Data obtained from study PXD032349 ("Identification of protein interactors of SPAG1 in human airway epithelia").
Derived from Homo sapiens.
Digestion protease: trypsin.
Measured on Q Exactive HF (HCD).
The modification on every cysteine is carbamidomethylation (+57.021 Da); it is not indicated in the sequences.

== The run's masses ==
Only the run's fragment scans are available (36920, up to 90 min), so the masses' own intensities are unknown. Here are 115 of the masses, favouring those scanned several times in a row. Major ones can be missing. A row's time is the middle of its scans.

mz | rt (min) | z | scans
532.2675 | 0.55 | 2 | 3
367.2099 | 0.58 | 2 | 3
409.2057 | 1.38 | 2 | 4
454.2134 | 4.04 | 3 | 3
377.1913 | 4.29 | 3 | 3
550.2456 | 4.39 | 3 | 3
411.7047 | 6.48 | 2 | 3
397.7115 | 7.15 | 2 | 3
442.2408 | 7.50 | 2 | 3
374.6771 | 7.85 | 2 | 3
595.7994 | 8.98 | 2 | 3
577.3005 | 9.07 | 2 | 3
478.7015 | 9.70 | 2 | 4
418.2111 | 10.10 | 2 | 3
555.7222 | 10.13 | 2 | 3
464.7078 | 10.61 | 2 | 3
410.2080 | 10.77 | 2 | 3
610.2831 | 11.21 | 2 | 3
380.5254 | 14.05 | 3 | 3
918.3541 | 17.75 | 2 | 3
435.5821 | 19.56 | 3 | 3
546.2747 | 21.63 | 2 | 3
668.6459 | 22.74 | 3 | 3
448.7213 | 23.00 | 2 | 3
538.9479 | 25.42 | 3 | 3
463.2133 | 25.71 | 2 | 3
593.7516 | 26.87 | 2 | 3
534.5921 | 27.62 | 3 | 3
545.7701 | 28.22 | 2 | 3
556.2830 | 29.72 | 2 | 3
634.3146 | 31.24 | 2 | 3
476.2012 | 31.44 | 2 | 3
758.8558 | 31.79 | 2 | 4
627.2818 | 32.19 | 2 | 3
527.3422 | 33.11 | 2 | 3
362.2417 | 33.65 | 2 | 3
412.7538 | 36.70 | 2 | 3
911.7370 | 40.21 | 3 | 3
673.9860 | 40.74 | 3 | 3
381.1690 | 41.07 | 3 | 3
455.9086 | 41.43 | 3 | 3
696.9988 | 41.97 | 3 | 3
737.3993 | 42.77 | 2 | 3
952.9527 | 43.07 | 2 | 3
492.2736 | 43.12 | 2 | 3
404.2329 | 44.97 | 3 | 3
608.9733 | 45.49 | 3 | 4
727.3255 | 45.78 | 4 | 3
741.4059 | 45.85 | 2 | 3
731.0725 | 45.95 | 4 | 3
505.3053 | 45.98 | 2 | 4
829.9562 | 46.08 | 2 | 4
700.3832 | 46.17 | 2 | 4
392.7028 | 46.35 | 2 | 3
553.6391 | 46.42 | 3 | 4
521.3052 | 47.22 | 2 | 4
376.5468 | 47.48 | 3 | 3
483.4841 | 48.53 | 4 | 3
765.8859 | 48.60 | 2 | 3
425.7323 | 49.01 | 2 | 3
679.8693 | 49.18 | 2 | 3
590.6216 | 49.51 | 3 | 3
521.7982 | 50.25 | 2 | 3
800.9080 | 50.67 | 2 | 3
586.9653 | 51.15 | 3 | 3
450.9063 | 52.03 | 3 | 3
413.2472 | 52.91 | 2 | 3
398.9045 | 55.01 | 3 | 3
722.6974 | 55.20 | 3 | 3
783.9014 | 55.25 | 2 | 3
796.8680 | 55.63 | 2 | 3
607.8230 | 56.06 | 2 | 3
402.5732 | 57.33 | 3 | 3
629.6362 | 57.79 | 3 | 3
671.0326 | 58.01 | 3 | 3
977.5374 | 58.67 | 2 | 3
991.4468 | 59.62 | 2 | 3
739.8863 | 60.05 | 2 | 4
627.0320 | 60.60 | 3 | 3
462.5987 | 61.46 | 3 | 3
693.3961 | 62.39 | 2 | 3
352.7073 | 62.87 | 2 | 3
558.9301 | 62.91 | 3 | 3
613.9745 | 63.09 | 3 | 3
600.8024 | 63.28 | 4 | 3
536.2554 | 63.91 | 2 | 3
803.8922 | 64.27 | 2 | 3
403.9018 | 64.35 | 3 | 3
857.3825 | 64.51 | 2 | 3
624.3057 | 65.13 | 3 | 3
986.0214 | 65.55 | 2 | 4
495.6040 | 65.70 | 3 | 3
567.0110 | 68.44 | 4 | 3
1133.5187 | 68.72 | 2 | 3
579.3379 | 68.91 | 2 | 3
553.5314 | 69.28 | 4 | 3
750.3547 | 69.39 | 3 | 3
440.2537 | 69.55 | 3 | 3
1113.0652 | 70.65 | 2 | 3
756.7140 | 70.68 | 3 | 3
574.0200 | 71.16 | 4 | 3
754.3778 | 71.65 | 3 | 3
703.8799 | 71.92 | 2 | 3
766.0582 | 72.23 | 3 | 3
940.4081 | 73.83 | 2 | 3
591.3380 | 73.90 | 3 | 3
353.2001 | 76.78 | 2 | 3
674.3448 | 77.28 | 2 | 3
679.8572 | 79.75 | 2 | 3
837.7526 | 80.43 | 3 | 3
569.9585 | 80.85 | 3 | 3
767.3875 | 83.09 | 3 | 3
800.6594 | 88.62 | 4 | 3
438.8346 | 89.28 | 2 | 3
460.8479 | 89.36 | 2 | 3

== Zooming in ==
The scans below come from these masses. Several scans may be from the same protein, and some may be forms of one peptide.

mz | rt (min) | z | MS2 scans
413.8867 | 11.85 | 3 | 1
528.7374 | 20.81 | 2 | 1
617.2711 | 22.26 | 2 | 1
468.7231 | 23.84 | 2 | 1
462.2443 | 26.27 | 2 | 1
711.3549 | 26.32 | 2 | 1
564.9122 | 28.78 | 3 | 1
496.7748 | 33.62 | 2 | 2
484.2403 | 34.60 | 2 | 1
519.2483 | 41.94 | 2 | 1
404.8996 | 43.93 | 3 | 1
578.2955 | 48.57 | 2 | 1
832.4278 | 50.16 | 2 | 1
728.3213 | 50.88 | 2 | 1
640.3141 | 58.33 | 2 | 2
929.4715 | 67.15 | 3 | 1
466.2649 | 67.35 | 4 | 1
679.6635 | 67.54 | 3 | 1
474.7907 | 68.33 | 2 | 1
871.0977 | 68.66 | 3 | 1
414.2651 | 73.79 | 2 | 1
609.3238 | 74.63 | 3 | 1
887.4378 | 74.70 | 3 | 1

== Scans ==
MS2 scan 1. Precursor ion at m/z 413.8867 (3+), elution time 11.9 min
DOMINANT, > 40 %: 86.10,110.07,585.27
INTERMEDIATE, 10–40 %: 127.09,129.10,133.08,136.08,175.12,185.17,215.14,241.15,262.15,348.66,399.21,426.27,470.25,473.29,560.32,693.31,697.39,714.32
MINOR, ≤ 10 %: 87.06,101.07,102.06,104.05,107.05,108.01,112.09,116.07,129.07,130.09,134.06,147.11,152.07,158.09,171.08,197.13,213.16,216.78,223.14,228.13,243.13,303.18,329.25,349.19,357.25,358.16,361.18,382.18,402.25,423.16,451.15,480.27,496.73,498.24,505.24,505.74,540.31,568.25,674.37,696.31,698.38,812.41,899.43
Peak identities:
m/z 175.12: y1
m/z 303.18: y2
m/z 402.25: y3
m/z 473.29: y4
m/z 560.32: y5
m/z 697.39: y6
m/z 349.19: y6 2+
m/z 812.41: y7
m/z 899.43: y8
m/z 213.16: b2
m/z 158.09: y1-NH3
m/z 505.24: y9-H2O 2+
m/z 505.74: y9-NH3 2+
m/z 185.17: a2
m/z 86.10: immonium L/I
m/z 101.07: immonium Q
m/z 110.07: immonium H
m/z 112.09: immonium R-NH3
Proposed sequence: LVQSDHSAVQR
Confidence: 99%
Source protein: AP-1 complex subunit gamma-like 2 (AP1G2, O75843)

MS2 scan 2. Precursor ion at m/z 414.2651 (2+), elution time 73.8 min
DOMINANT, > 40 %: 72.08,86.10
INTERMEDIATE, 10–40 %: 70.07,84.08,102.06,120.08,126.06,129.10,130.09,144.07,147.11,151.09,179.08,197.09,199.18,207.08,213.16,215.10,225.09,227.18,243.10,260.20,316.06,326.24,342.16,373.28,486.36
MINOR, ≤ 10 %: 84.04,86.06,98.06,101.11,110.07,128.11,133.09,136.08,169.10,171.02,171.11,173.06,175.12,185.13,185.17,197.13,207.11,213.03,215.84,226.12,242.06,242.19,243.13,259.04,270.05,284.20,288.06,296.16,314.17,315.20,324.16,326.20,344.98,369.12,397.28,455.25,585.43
Peak identities:
m/z 147.11: y1
m/z 260.20: y2
m/z 373.28: y3
m/z 486.36: y4
m/z 585.43: y5
m/z 243.10: b2
m/z 342.16: b3
m/z 455.25: b4
m/z 129.10: y1-H2O
m/z 130.09: y1-NH3
m/z 242.19: y2-H2O
m/z 225.09: b2-H2O
m/z 324.16: b3-H2O
m/z 144.07: a1
m/z 215.10: a2
m/z 314.17: a3
m/z 171.11: internal AV
m/z 185.17: internal VL-CO
m/z 199.18: internal LL-CO
m/z 213.16: internal VL
m/z 227.18: internal LL
m/z 284.20: internal AVL
m/z 326.24: internal VLL
m/z 397.28: internal AVLL
m/z 72.08: immonium V
m/z 84.04: immonium E-H2O
m/z 84.08: immonium K-NH3
m/z 86.10: immonium L/I
m/z 101.11: immonium K
m/z 102.06: immonium E
Proposed sequence: (ac)-EAVLLLK
Confidence: 80%
Source protein: Large ribosomal subunit protein uL4 (RPL4, P36578), if the peptide is right

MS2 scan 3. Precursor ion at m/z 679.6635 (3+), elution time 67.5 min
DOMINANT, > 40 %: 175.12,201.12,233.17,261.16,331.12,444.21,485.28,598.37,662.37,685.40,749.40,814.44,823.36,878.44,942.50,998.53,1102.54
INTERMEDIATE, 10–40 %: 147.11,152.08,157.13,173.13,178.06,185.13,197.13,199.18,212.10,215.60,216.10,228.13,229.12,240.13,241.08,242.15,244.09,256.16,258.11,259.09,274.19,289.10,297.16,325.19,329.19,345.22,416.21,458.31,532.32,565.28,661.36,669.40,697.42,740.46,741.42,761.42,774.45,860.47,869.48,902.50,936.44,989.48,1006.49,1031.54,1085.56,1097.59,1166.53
Peak identities:
m/z 175.12: y1
m/z 274.19: y2
m/z 345.22: y3
m/z 458.31: y4
m/z 662.37: y6
m/z 749.40: y7
m/z 878.44: y8
m/z 1006.49: y9
m/z 1166.53: y10
m/z 201.12: b2
m/z 329.19: b4
m/z 444.21: b5
m/z 598.37: y6-CH4SO
m/z 685.40: y7-CH4SO
m/z 814.44: y8-CH4SO
m/z 942.50: y9-CH4SO
m/z 989.48: y9-NH3
m/z 240.13: b3-H2O
m/z 173.13: a2
m/z 416.21: a5
m/z 216.10: internal SGA
m/z 244.09: internal GAD
m/z 331.12: internal SGAD
Proposed sequence: ISGADINSICQESGM(ox)LAVR
Confidence: 99%
Source protein: 26S proteasome regulatory subunit 6B (PSMC4, P43686)

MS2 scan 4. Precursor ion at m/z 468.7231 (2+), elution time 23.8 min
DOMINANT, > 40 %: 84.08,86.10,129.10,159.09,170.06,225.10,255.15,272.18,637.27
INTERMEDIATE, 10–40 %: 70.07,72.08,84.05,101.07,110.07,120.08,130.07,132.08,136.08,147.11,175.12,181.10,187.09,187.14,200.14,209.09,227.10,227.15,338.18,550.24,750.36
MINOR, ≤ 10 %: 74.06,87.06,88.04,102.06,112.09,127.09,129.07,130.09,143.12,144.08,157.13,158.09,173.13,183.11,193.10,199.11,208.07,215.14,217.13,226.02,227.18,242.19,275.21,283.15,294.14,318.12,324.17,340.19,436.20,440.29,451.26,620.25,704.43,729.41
Peak identities:
m/z 175.12: y1
m/z 436.20: y3
m/z 550.24: y4
m/z 637.27: y5
m/z 750.36: y6
m/z 158.09: y1-NH3
m/z 318.12: y2-NH3
m/z 620.25: y5-NH3
m/z 272.18: a2
m/z 74.06: immonium T
m/z 86.10: immonium L/I
m/z 87.06: immonium N
m/z 112.09: immonium R-NH3
m/z 159.09: immonium W
Proposed sequence: WLSNTCR
Confidence: 99%
Source protein: Unconventional myosin-Vb (MYO5B, Q9ULV0) (or a close relative)

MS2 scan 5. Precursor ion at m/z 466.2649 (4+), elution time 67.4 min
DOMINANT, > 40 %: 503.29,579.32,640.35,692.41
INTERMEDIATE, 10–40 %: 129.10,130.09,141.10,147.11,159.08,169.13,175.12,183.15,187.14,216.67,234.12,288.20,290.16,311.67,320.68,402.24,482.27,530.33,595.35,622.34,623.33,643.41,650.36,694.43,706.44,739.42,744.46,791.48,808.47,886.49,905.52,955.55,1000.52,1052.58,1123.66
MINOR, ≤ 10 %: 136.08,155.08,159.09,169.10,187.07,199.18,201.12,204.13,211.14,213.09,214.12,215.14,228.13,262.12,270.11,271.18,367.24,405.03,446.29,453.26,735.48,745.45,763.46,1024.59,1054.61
Peak identities:
m/z 175.12: y1
m/z 288.20: y2
m/z 402.24: y3
m/z 503.29: y4
m/z 640.35: y5
m/z 320.68: y5 2+
m/z 739.42: y6
m/z 886.49: y7
m/z 1000.52: y8
m/z 169.10: b2
m/z 650.36: b6
m/z 271.18: y2-NH3
m/z 622.34: y5-H2O
m/z 623.33: y5-NH3
m/z 311.67: y5-H2O 2+
m/z 141.10: a2
m/z 367.24: internal PIR
m/z 482.27: internal IRPD
m/z 579.32: internal PIRPD
m/z 692.41: internal PIRPDI
Proposed sequence: APIRPDIVNFVHTNLR
Confidence: 99%
Source protein: Large ribosomal subunit protein uL4 (RPL4, P36578)

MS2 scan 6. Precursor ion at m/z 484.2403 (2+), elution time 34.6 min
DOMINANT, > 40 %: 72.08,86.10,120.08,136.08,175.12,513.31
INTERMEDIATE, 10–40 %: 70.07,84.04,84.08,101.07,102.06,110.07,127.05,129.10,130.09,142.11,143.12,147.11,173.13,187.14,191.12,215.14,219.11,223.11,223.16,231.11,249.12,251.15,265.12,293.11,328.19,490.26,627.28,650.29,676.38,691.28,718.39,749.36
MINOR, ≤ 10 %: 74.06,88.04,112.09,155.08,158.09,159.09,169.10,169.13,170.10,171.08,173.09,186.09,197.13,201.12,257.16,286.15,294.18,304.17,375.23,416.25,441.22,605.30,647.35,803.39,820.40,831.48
Peak identities:
m/z 175.12: y1
m/z 490.26: y4
m/z 650.29: y5
m/z 749.36: y6
m/z 820.40: y7
m/z 219.11: b2
m/z 158.09: y1-NH3
m/z 191.12: a2
m/z 72.08: immonium V
m/z 74.06: immonium T
m/z 88.04: immonium D
m/z 112.09: immonium R-NH3
m/z 120.08: immonium F
Proposed sequence: FAVCTVDR
Confidence: 90%
Source protein: Intraflagellar transport protein 172 homolog (IFT172, Q9UG01)

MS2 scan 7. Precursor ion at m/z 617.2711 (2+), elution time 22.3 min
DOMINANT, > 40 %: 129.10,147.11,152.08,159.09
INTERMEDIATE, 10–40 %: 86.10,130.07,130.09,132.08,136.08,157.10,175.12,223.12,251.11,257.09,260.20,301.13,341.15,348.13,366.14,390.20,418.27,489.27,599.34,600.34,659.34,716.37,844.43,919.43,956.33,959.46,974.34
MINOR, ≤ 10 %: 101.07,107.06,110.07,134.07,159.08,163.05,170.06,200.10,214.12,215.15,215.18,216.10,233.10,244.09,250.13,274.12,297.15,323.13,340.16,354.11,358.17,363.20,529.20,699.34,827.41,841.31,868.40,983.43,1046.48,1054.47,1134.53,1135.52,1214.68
Peak identities:
m/z 147.11: y1
m/z 260.20: y2
m/z 868.40: y7
m/z 983.43: y8
m/z 1054.47: y9
m/z 251.11: b2
m/z 366.14: b3
m/z 974.34: b8
m/z 129.10: y1-H2O
m/z 130.09: y1-NH3
m/z 233.10: b2-H2O
m/z 348.13: b3-H2O
m/z 841.31: b7-H2O
m/z 956.33: b8-H2O
m/z 152.08: a1
m/z 223.12: a2
m/z 216.10: internal TN
m/z 86.10: immonium L/I
m/z 110.07: immonium H
m/z 136.08: immonium Y
Proposed sequence: (ac)-HADYTNDDLK
Confidence: 85%
Source protein: Unconventional myosin-Vb (MYO5B, Q9ULV0)

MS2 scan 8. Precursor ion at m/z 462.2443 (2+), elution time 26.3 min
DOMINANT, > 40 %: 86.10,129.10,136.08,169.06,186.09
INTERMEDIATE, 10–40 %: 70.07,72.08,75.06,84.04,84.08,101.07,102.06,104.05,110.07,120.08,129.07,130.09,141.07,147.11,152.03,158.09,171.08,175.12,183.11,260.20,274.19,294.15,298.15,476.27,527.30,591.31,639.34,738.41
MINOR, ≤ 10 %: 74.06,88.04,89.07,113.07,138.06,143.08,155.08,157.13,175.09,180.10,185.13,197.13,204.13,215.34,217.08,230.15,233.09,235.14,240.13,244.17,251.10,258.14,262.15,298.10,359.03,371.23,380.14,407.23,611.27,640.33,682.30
Peak identities:
m/z 147.11: y1
m/z 260.20: y2
m/z 476.27: y4
m/z 639.34: y5
m/z 738.41: y6
m/z 186.09: b2
m/z 129.10: y1-H2O
m/z 130.09: y1-NH3
m/z 371.23: y3-H2O
m/z 169.06: b2-NH3
m/z 158.09: a2
m/z 217.08: internal SE
m/z 233.09: internal YS-H2O
m/z 251.10: internal YS
m/z 380.14: internal YSE
m/z 72.08: immonium V
m/z 84.04: immonium E-H2O
m/z 84.08: immonium K-NH3
m/z 86.10: immonium L/I
m/z 101.07: immonium Q
m/z 102.06: immonium E
m/z 136.08: immonium Y
Proposed sequence: GQVYSELK
Confidence: 99%
Source protein: DNA dC->dU-editing enzyme APOBEC-3G (APOBEC3G, Q9HC16)

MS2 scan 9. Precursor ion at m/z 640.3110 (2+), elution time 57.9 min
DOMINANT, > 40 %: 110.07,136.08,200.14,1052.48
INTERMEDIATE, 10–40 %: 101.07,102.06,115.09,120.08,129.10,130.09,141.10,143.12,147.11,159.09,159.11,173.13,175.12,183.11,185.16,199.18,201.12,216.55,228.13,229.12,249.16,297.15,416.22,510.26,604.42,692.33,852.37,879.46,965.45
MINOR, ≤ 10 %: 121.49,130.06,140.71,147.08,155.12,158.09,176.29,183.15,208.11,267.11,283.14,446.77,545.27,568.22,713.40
Peak identities:
m/z 175.12: y1
m/z 416.22: y4
m/z 545.27: y5
m/z 852.37: y7
m/z 965.45: y8
m/z 1052.48: y9
m/z 228.13: b2
m/z 158.09: y1-NH3
m/z 297.15: b3-H2O
m/z 200.14: a2
m/z 102.06: immonium E
m/z 120.08: immonium F
Proposed sequence: NLSLCFEGSPR
Confidence: 99%
Source protein: Calmin (CLMN, Q96JQ2)

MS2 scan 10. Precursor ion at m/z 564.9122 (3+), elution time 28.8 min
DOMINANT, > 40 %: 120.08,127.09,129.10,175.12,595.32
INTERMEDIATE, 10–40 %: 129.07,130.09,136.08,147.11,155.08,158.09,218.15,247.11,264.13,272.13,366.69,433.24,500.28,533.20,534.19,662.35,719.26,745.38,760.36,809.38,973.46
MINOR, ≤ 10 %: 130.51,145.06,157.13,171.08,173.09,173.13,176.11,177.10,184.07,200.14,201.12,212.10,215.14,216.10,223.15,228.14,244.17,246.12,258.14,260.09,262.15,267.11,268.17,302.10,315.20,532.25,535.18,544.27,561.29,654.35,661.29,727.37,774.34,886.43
Peak identities:
m/z 147.11: y1
m/z 218.15: y2
m/z 433.24: y4
m/z 561.29: y5
m/z 662.35: y6
m/z 809.38: y7
m/z 129.10: y1-H2O
m/z 130.09: y1-NH3
m/z 200.14: y2-H2O
m/z 201.12: y2-NH3
m/z 544.27: y5-NH3
m/z 745.38: y7-CH4SO
m/z 533.20: b5-H2O
m/z 534.19: b5-NH3
m/z 719.26: b7-H2O
m/z 264.13: a2
m/z 260.09: internal SGD
m/z 302.10: internal GDE
m/z 120.08: immonium F
m/z 136.08: immonium Y
Proposed sequence: QYSGDEGFM(ox)TQNTAK
Confidence: 90%
Source protein: Unconventional myosin-Vb (MYO5B, Q9ULV0)
Apparently also in the isolation window: LGSLVENNER (2+), giving y1 175.12, b3 258.14, y4 532.25, y5 661.29, y6 760.36

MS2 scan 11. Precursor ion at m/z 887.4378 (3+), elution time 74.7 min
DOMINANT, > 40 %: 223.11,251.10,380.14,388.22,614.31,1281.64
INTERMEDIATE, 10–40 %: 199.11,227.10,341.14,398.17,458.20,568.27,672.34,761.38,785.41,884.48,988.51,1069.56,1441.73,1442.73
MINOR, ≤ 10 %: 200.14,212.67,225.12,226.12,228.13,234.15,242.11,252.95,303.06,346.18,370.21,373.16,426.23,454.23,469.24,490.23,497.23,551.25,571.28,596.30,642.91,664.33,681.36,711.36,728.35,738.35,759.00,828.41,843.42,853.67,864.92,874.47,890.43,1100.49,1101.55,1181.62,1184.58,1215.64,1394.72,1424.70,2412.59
Peak identities:
m/z 234.15: y2
m/z 388.22: y4
m/z 614.31: y6
m/z 761.38: y7
m/z 874.47: y8
m/z 988.51: y9
m/z 843.42: y16 2+
m/z 490.23: b5
m/z 370.21: y4-H2O
m/z 596.30: y6-H2O
m/z 664.33: y12-H2O 2+
m/z 1424.70: y13-H2O
m/z 426.23: b5-CH4SO
m/z 242.11: internal PGS
Proposed sequence: VVGSM(ox)PTAGSAGSVPEN(deam)LNLFPEPGSK via the M+1 peak
Confidence: 50%
Lower-ranked matches: VVGSM(ox)PTAGSAGSVPENLNLFPEPGSK via the M+2 peak (prob. 40%)
Source protein: Stromal membrane-associated protein 2 (SMAP2, Q8WU79)

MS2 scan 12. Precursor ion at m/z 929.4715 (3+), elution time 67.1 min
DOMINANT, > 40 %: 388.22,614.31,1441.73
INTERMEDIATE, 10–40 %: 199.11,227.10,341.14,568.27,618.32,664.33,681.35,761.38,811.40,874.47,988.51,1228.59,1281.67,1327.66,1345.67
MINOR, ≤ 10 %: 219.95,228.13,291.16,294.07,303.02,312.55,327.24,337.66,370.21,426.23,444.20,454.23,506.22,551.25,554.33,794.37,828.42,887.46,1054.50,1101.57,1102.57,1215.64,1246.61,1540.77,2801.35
Peak identities:
m/z 291.16: y3
m/z 388.22: y4
m/z 614.31: y6
m/z 761.38: y7
m/z 874.47: y8
m/z 988.51: y9
m/z 1215.64: y11
m/z 1441.73: y13
m/z 327.24: b3
m/z 618.32: b6
m/z 887.46: b9
m/z 1102.57: b12
m/z 1246.61: b14
m/z 1345.67: b15
m/z 370.21: y4-H2O
m/z 1228.59: b14-H2O
m/z 1281.67: b15-CH4SO
m/z 1327.66: b15-H2O
m/z 664.33: b15-H2O 2+
m/z 199.11: internal PT
m/z 227.10: internal PE
m/z 228.13: internal NL
m/z 341.14: internal PEN
m/z 454.23: internal PENL
m/z 568.27: internal PENLN
m/z 681.35: internal PENLNL
Proposed sequence: KVVGSM(ox)PTAGSAGSVPENLNLFPEPGSK
Confidence: 90%
Source protein: Stromal membrane-associated protein 2 (SMAP2, Q8WU79)

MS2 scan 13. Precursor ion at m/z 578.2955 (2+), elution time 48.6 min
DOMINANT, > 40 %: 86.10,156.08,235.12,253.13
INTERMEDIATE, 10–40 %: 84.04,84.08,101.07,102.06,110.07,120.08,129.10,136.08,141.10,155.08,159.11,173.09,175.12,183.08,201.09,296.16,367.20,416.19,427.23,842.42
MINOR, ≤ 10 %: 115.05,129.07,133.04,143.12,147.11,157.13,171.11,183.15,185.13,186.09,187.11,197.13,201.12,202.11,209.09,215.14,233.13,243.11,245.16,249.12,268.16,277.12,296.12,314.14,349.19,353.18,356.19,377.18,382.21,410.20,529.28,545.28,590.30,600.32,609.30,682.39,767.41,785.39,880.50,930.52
Peak identities: nothing assigned
Proposed sequence: unknown

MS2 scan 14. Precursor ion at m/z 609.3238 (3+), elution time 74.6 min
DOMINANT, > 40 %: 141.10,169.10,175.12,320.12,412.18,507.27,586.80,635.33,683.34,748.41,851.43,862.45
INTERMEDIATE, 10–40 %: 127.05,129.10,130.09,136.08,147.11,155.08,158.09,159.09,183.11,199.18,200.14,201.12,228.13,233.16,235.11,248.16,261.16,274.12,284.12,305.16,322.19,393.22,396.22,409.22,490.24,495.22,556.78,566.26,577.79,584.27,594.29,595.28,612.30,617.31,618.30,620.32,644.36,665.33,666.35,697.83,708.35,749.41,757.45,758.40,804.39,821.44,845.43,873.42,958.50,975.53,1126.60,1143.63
Peak identities:
m/z 175.12: y1
m/z 322.19: y2
m/z 393.22: y3
m/z 507.27: y4
m/z 635.33: y5
m/z 748.41: y6
m/z 862.45: y7
m/z 975.53: y8
m/z 1143.63: y10
m/z 169.10: b2
m/z 584.27: b6
m/z 683.34: b7
m/z 851.43: b9
m/z 158.09: y1-NH3
m/z 305.16: y2-NH3
m/z 490.24: y4-NH3
m/z 618.30: y5-NH3
m/z 845.43: y7-NH3
m/z 958.50: y8-NH3
m/z 1126.60: y10-NH3
m/z 566.26: b6-H2O
m/z 665.33: b7-H2O
m/z 141.10: a2
m/z 155.08: internal PG
m/z 183.11: internal TV-H2O
m/z 200.14: internal LN-CO
m/z 201.12: internal TV
m/z 228.13: internal LN
m/z 284.12: internal PGE
m/z 396.22: internal PALN
m/z 412.18: internal PGEQ
m/z 612.30: internal PGEQTV
Proposed sequence: APGEQTVPALNLQNAFR
Confidence: 99%
Source protein: FACT complex subunit SPT16 (SUPT16H, Q9Y5B9)

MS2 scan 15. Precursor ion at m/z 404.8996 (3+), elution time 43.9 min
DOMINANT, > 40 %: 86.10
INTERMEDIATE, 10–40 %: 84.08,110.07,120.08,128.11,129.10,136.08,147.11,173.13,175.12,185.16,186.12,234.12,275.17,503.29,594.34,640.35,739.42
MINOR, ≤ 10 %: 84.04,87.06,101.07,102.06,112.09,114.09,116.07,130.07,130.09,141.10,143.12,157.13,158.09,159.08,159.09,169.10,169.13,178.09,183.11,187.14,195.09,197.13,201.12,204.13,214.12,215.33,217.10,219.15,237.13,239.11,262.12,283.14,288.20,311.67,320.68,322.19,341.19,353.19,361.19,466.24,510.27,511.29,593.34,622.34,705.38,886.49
Compared with scan 5, this peptide measures about 649.35 Da lighter. The peaks in common include that scan's y1, y2, y4, y5, y5 2+, y6 and y7.
Peak identities:
m/z 175.12: y1
m/z 288.20: y2
m/z 503.29: y4
m/z 640.35: y5
m/z 320.68: y5 2+
m/z 739.42: y6
m/z 886.49: y7
m/z 158.09: y1-NH3
m/z 622.34: y5-H2O
m/z 311.67: y5-H2O 2+
m/z 185.16: a2
m/z 186.12: internal VN-CO
m/z 214.12: internal VN
m/z 234.12: internal NF-CO
m/z 237.13: internal VH
m/z 239.11: internal HT
m/z 262.12: internal NF
m/z 361.19: internal VNF
m/z 466.24: internal HTNL
m/z 86.10: immonium L/I
m/z 87.06: immonium N
m/z 110.07: immonium H
m/z 112.09: immonium R-NH3
m/z 120.08: immonium F
Proposed sequence: IVNFVHTNLR
Confidence: 99%
Source protein: Large ribosomal subunit protein uL4 (RPL4, P36578)

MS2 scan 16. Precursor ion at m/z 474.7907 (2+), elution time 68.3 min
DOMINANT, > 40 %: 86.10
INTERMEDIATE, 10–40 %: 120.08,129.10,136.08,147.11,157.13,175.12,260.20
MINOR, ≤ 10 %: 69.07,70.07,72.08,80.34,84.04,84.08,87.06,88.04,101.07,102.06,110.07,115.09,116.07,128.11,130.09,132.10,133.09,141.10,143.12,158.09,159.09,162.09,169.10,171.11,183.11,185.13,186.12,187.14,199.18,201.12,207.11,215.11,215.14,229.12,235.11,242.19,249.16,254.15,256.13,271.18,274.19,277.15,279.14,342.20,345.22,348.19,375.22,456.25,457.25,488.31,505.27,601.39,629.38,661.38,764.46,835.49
Peak identities:
m/z 147.11: y1
m/z 260.20: y2
m/z 375.22: y3
m/z 488.31: y4
m/z 601.39: y5
m/z 764.46: y6
m/z 835.49: y7
m/z 185.13: b2
m/z 348.19: b3
m/z 129.10: y1-H2O
m/z 130.09: y1-NH3
m/z 242.19: y2-H2O
m/z 157.13: a2
m/z 201.12: internal ID-CO
m/z 207.11: internal AY-CO
m/z 229.12: internal ID
m/z 235.11: internal AY
m/z 249.16: internal YL-CO
m/z 277.15: internal YL
m/z 342.20: internal LID
m/z 505.27: internal YLID
m/z 84.08: immonium K-NH3
m/z 86.10: immonium L/I
m/z 88.04: immonium D
m/z 136.08: immonium Y
Proposed sequence: LAYLIDIK
Confidence: 99%
Source protein: Intraflagellar transport protein 172 homolog (IFT172, Q9UG01)

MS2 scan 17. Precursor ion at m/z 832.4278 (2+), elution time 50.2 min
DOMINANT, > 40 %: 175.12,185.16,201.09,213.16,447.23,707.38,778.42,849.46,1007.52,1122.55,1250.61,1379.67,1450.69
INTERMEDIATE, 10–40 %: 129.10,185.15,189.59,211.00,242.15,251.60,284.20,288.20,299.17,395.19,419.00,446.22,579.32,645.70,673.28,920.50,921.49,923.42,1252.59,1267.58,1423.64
Peak identities:
m/z 175.12: y1
m/z 288.20: y2
m/z 579.32: y4
m/z 707.38: y5
m/z 778.42: y6
m/z 849.46: y7
m/z 920.50: y8
m/z 1007.52: y9
m/z 1122.55: y10
m/z 1250.61: y11
m/z 1379.67: y12
m/z 1450.69: y13
m/z 213.16: b2
m/z 284.20: b3
m/z 185.16: a2
m/z 201.09: internal AE
Proposed sequence: VLAEQDSAAAQQYIR via the M+1 peak
Confidence: 99%
Source protein: TBC1 domain family member 19 (TBC1D19, Q8N5T2)

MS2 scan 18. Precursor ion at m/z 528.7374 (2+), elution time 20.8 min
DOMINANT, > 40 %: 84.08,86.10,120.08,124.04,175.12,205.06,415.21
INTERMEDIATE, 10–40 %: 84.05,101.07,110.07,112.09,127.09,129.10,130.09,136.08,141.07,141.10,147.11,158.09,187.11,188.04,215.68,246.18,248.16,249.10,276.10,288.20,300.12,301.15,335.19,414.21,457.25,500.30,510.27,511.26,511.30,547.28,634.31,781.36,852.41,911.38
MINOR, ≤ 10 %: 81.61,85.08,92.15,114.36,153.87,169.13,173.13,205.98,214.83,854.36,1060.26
Peak identities:
m/z 147.11: y1
m/z 248.16: y2
m/z 335.19: y3
m/z 547.28: y5
m/z 634.31: y6
m/z 781.36: y7
m/z 852.41: y8
m/z 205.06: b2
m/z 276.10: b3
m/z 129.10: y1-H2O
m/z 130.09: y1-NH3
m/z 141.07: b2-CH4SO
m/z 300.12: internal SPD
m/z 84.08: immonium K-NH3
m/z 120.08: immonium F
Proposed sequence: GM(ox)AFSPDSTK
Confidence: 99%
Source protein: Intraflagellar transport protein 172 homolog (IFT172, Q9UG01)

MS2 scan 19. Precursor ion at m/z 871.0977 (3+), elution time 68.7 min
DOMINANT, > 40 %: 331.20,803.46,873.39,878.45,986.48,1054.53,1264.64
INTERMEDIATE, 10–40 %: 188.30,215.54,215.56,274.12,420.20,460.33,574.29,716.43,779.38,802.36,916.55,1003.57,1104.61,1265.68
Peak identities:
m/z 716.43: y6
m/z 803.46: y7
m/z 916.55: y8
m/z 1003.57: y9
m/z 1104.61: y10
m/z 1264.64: y11
m/z 802.36: b7
m/z 873.39: b8
m/z 986.48: b9
m/z 274.12: internal IC
Proposed sequence: KTQEDAEAICSLCTSLSTQQIVK via the M+1 peak
Confidence: 90%
Source protein: Unconventional myosin-Vb (MYO5B, Q9ULV0)

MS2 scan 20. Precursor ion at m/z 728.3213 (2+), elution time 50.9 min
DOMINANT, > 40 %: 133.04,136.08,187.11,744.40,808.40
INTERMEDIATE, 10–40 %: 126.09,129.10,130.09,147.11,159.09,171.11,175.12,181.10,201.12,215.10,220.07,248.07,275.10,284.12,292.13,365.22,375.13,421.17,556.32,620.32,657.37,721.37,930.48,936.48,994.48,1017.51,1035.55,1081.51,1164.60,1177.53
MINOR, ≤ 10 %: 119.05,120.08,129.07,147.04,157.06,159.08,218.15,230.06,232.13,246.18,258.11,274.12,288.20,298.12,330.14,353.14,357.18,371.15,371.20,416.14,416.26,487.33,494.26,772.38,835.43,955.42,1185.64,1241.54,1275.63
Peak identities:
m/z 175.12: y1
m/z 288.20: y2
m/z 416.26: y3
m/z 620.32: y5
m/z 721.37: y6
m/z 808.40: y7
m/z 994.48: y8
m/z 1081.51: y9
m/z 1241.54: y10
m/z 215.10: b2
m/z 375.13: b3
m/z 556.32: y5-CH4SO
m/z 657.37: y6-CH4SO
m/z 744.40: y7-CH4SO
m/z 930.48: y8-CH4SO
m/z 1017.51: y9-CH4SO
m/z 187.11: a2
m/z 133.04: immonium C(cam)
m/z 159.09: immonium W
Proposed sequence: DVCSWSTGM(ox)QLR
Confidence: 99%
Source protein: Unconventional myosin-Vb (MYO5B, Q9ULV0)
Apparently also in the isolation window: YQEVTNNLEFAK (2+), giving y1 147.11, y2 218.15, b2 292.13, y3 365.22, b3 421.17, y4 494.26, y7 835.43, y8 936.48, y9 1035.55, y10 1164.60

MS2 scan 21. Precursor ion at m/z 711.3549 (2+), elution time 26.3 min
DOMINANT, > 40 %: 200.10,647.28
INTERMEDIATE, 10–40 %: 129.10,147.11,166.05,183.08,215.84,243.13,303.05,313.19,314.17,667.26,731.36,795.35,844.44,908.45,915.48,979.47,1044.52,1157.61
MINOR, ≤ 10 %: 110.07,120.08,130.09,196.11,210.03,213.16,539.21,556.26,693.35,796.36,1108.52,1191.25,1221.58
Peak identities:
m/z 147.11: y1
m/z 667.26: y5
m/z 795.35: y6
m/z 908.45: y7
m/z 979.47: y8
m/z 1108.52: y9
m/z 1221.58: y10
m/z 200.10: b2
m/z 313.19: b3
m/z 129.10: y1-H2O
m/z 130.09: y1-NH3
m/z 844.44: y7-CH4SO
m/z 915.48: y8-CH4SO
m/z 1044.52: y9-CH4SO
m/z 1157.61: y10-CH4SO
m/z 183.08: b2-NH3
m/z 243.13: internal LE
m/z 314.17: internal LEA
Proposed sequence: AQLEALKEEM(ox)DK via the M+1 peak
Confidence: 99%
Source protein: Unconventional myosin-Vb (MYO5B, Q9ULV0)

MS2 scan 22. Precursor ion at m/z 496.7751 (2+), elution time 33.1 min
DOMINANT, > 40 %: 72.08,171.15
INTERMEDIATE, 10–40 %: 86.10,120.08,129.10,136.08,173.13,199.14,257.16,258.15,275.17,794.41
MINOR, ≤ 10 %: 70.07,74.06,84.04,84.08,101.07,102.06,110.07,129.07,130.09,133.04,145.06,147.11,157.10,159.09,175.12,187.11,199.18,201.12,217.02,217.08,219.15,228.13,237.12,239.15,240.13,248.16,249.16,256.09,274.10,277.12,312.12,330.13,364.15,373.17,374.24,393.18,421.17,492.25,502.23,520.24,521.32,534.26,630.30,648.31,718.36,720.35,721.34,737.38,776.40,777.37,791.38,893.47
Peak identities:
m/z 147.11: y1
m/z 275.17: y2
m/z 374.24: y3
m/z 737.38: y6
m/z 794.41: y7
m/z 893.47: y8
m/z 199.14: b2
m/z 129.10: y1-H2O
m/z 130.09: y1-NH3
m/z 257.16: y2-H2O
m/z 258.15: y2-NH3
m/z 776.40: y7-H2O
m/z 171.15: a2
m/z 145.06: internal GS
m/z 157.10: internal VG
m/z 217.08: internal SE
m/z 228.13: internal VQ
m/z 256.09: internal GSE-H2O
m/z 274.10: internal GSE
m/z 277.12: internal EF
m/z 364.15: internal SEF
m/z 373.17: internal VGSE
m/z 421.17: internal GSEF
m/z 72.08: immonium V
m/z 84.04: immonium E-H2O
m/z 84.08: immonium K-NH3
m/z 101.07: immonium Q
m/z 102.06: immonium E
m/z 120.08: immonium F
Proposed sequence: VVGSEFVQK
Confidence: 99%
Source protein: 26S proteasome regulatory subunit 6B (PSMC4, P43686)

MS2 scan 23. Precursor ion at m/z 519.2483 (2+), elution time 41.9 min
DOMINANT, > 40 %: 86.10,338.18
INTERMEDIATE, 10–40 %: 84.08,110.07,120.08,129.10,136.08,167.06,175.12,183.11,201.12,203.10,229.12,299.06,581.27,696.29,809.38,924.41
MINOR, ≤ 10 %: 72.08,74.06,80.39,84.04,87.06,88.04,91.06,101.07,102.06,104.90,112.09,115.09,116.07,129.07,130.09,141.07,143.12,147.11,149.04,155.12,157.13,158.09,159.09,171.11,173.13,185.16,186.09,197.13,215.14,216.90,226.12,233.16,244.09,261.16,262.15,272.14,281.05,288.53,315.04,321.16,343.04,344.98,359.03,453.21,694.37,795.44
Peak identities:
m/z 175.12: y1
m/z 338.18: y2
m/z 453.21: y3
m/z 581.27: y4
m/z 696.29: y5
m/z 809.38: y6
m/z 924.41: y7
m/z 229.12: b2
m/z 158.09: y1-NH3
m/z 321.16: y2-NH3
m/z 201.12: a2
m/z 244.09: internal DQ
m/z 84.04: immonium Q-NH3
m/z 86.10: immonium L/I
m/z 88.04: immonium D
m/z 101.07: immonium Q
m/z 112.09: immonium R-NH3
m/z 136.08: immonium Y
Proposed sequence: LDLDQDYR
Confidence: 99%
Source protein: DNA dC->dU-editing enzyme APOBEC-3G (APOBEC3G, Q9HC16)

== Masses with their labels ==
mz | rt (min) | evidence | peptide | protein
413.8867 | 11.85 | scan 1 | LVQSDHSAVQR | AP1G2
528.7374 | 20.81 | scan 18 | GM(ox)AFSPDSTK | IFT172
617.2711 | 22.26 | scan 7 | (ac)-HADYTNDDLK | MYO5B
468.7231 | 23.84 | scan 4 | WLSNTCR | MYO5B (or a close relative)
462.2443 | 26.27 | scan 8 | GQVYSELK | APOBEC3G
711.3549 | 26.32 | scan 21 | AQLEALKEEM(ox)DK via the M+1 peak | MYO5B
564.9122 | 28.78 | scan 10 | QYSGDEGFM(ox)TQNTAK | MYO5B
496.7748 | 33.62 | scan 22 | VVGSEFVQK | PSMC4
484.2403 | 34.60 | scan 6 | FAVCTVDR | IFT172
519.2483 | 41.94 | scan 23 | LDLDQDYR | APOBEC3G
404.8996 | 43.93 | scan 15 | IVNFVHTNLR | RPL4
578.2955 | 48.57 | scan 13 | unknown | -
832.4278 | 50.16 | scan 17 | VLAEQDSAAAQQYIR via the M+1 peak | TBC1D19
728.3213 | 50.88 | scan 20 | DVCSWSTGM(ox)QLR | MYO5B
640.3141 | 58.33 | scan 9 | NLSLCFEGSPR | CLMN
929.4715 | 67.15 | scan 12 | KVVGSM(ox)PTAGSAGSVPENLNLFPEPGSK | SMAP2
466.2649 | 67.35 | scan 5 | APIRPDIVNFVHTNLR | RPL4
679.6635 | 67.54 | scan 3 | ISGADINSICQESGM(ox)LAVR | PSMC4
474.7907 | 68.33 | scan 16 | LAYLIDIK | IFT172
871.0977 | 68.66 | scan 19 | KTQEDAEAICSLCTSLSTQQIVK via the M+1 peak | MYO5B
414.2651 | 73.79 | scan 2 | (ac)-EAVLLLK (uncertain) | RPL4, if the peptide is right
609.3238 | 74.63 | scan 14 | APGEQTVPALNLQNAFR | SUPT16H
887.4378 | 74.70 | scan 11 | VVGSM(ox)PTAGSAGSVPEN(deam)LNLFPEPGSK via the M+1 peak (uncertain) | SMAP2

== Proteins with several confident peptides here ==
- Scans 3 and 22: 2 peptides of 26S proteasome regulatory subunit 6B (PSMC4, P43686). These scans cover residues 230-238 and 370-388 of its 418 residues.
- Scans 4, 7, 10, 19, 20 and 21: 6 peptides of Unconventional myosin-Vb (MYO5B, Q9ULV0). These scans cover residues 1363-1374, 1511-1520, 1549-1555, 1562-1576, 1702-1713 and 1752-1774 of its 1848 residues. 1 of the peptides could also come from a close relative.
- Scans 5 and 15: 2 peptides of Large ribosomal subunit protein uL4 (RPL4, P36578). These scans cover residues 30-45 of its 427 residues. Scan 2 may belong here too.
- Scans 6, 16 and 18: 3 peptides of Intraflagellar transport protein 172 homolog (IFT172, Q9UG01). These scans cover residues 31-38, 71-80 and 459-466 of its 1749 residues.
- Scans 8 and 23: 2 peptides of DNA dC->dU-editing enzyme APOBEC-3G (APOBEC3G, Q9HC16). These scans cover residues 56-63 and 271-278 of its 384 residues.
- Scans 11 and 12: 2 peptides of Stromal membrane-associated protein 2 (SMAP2, Q8WU79). These scans cover residues 227-254 of its 429 residues.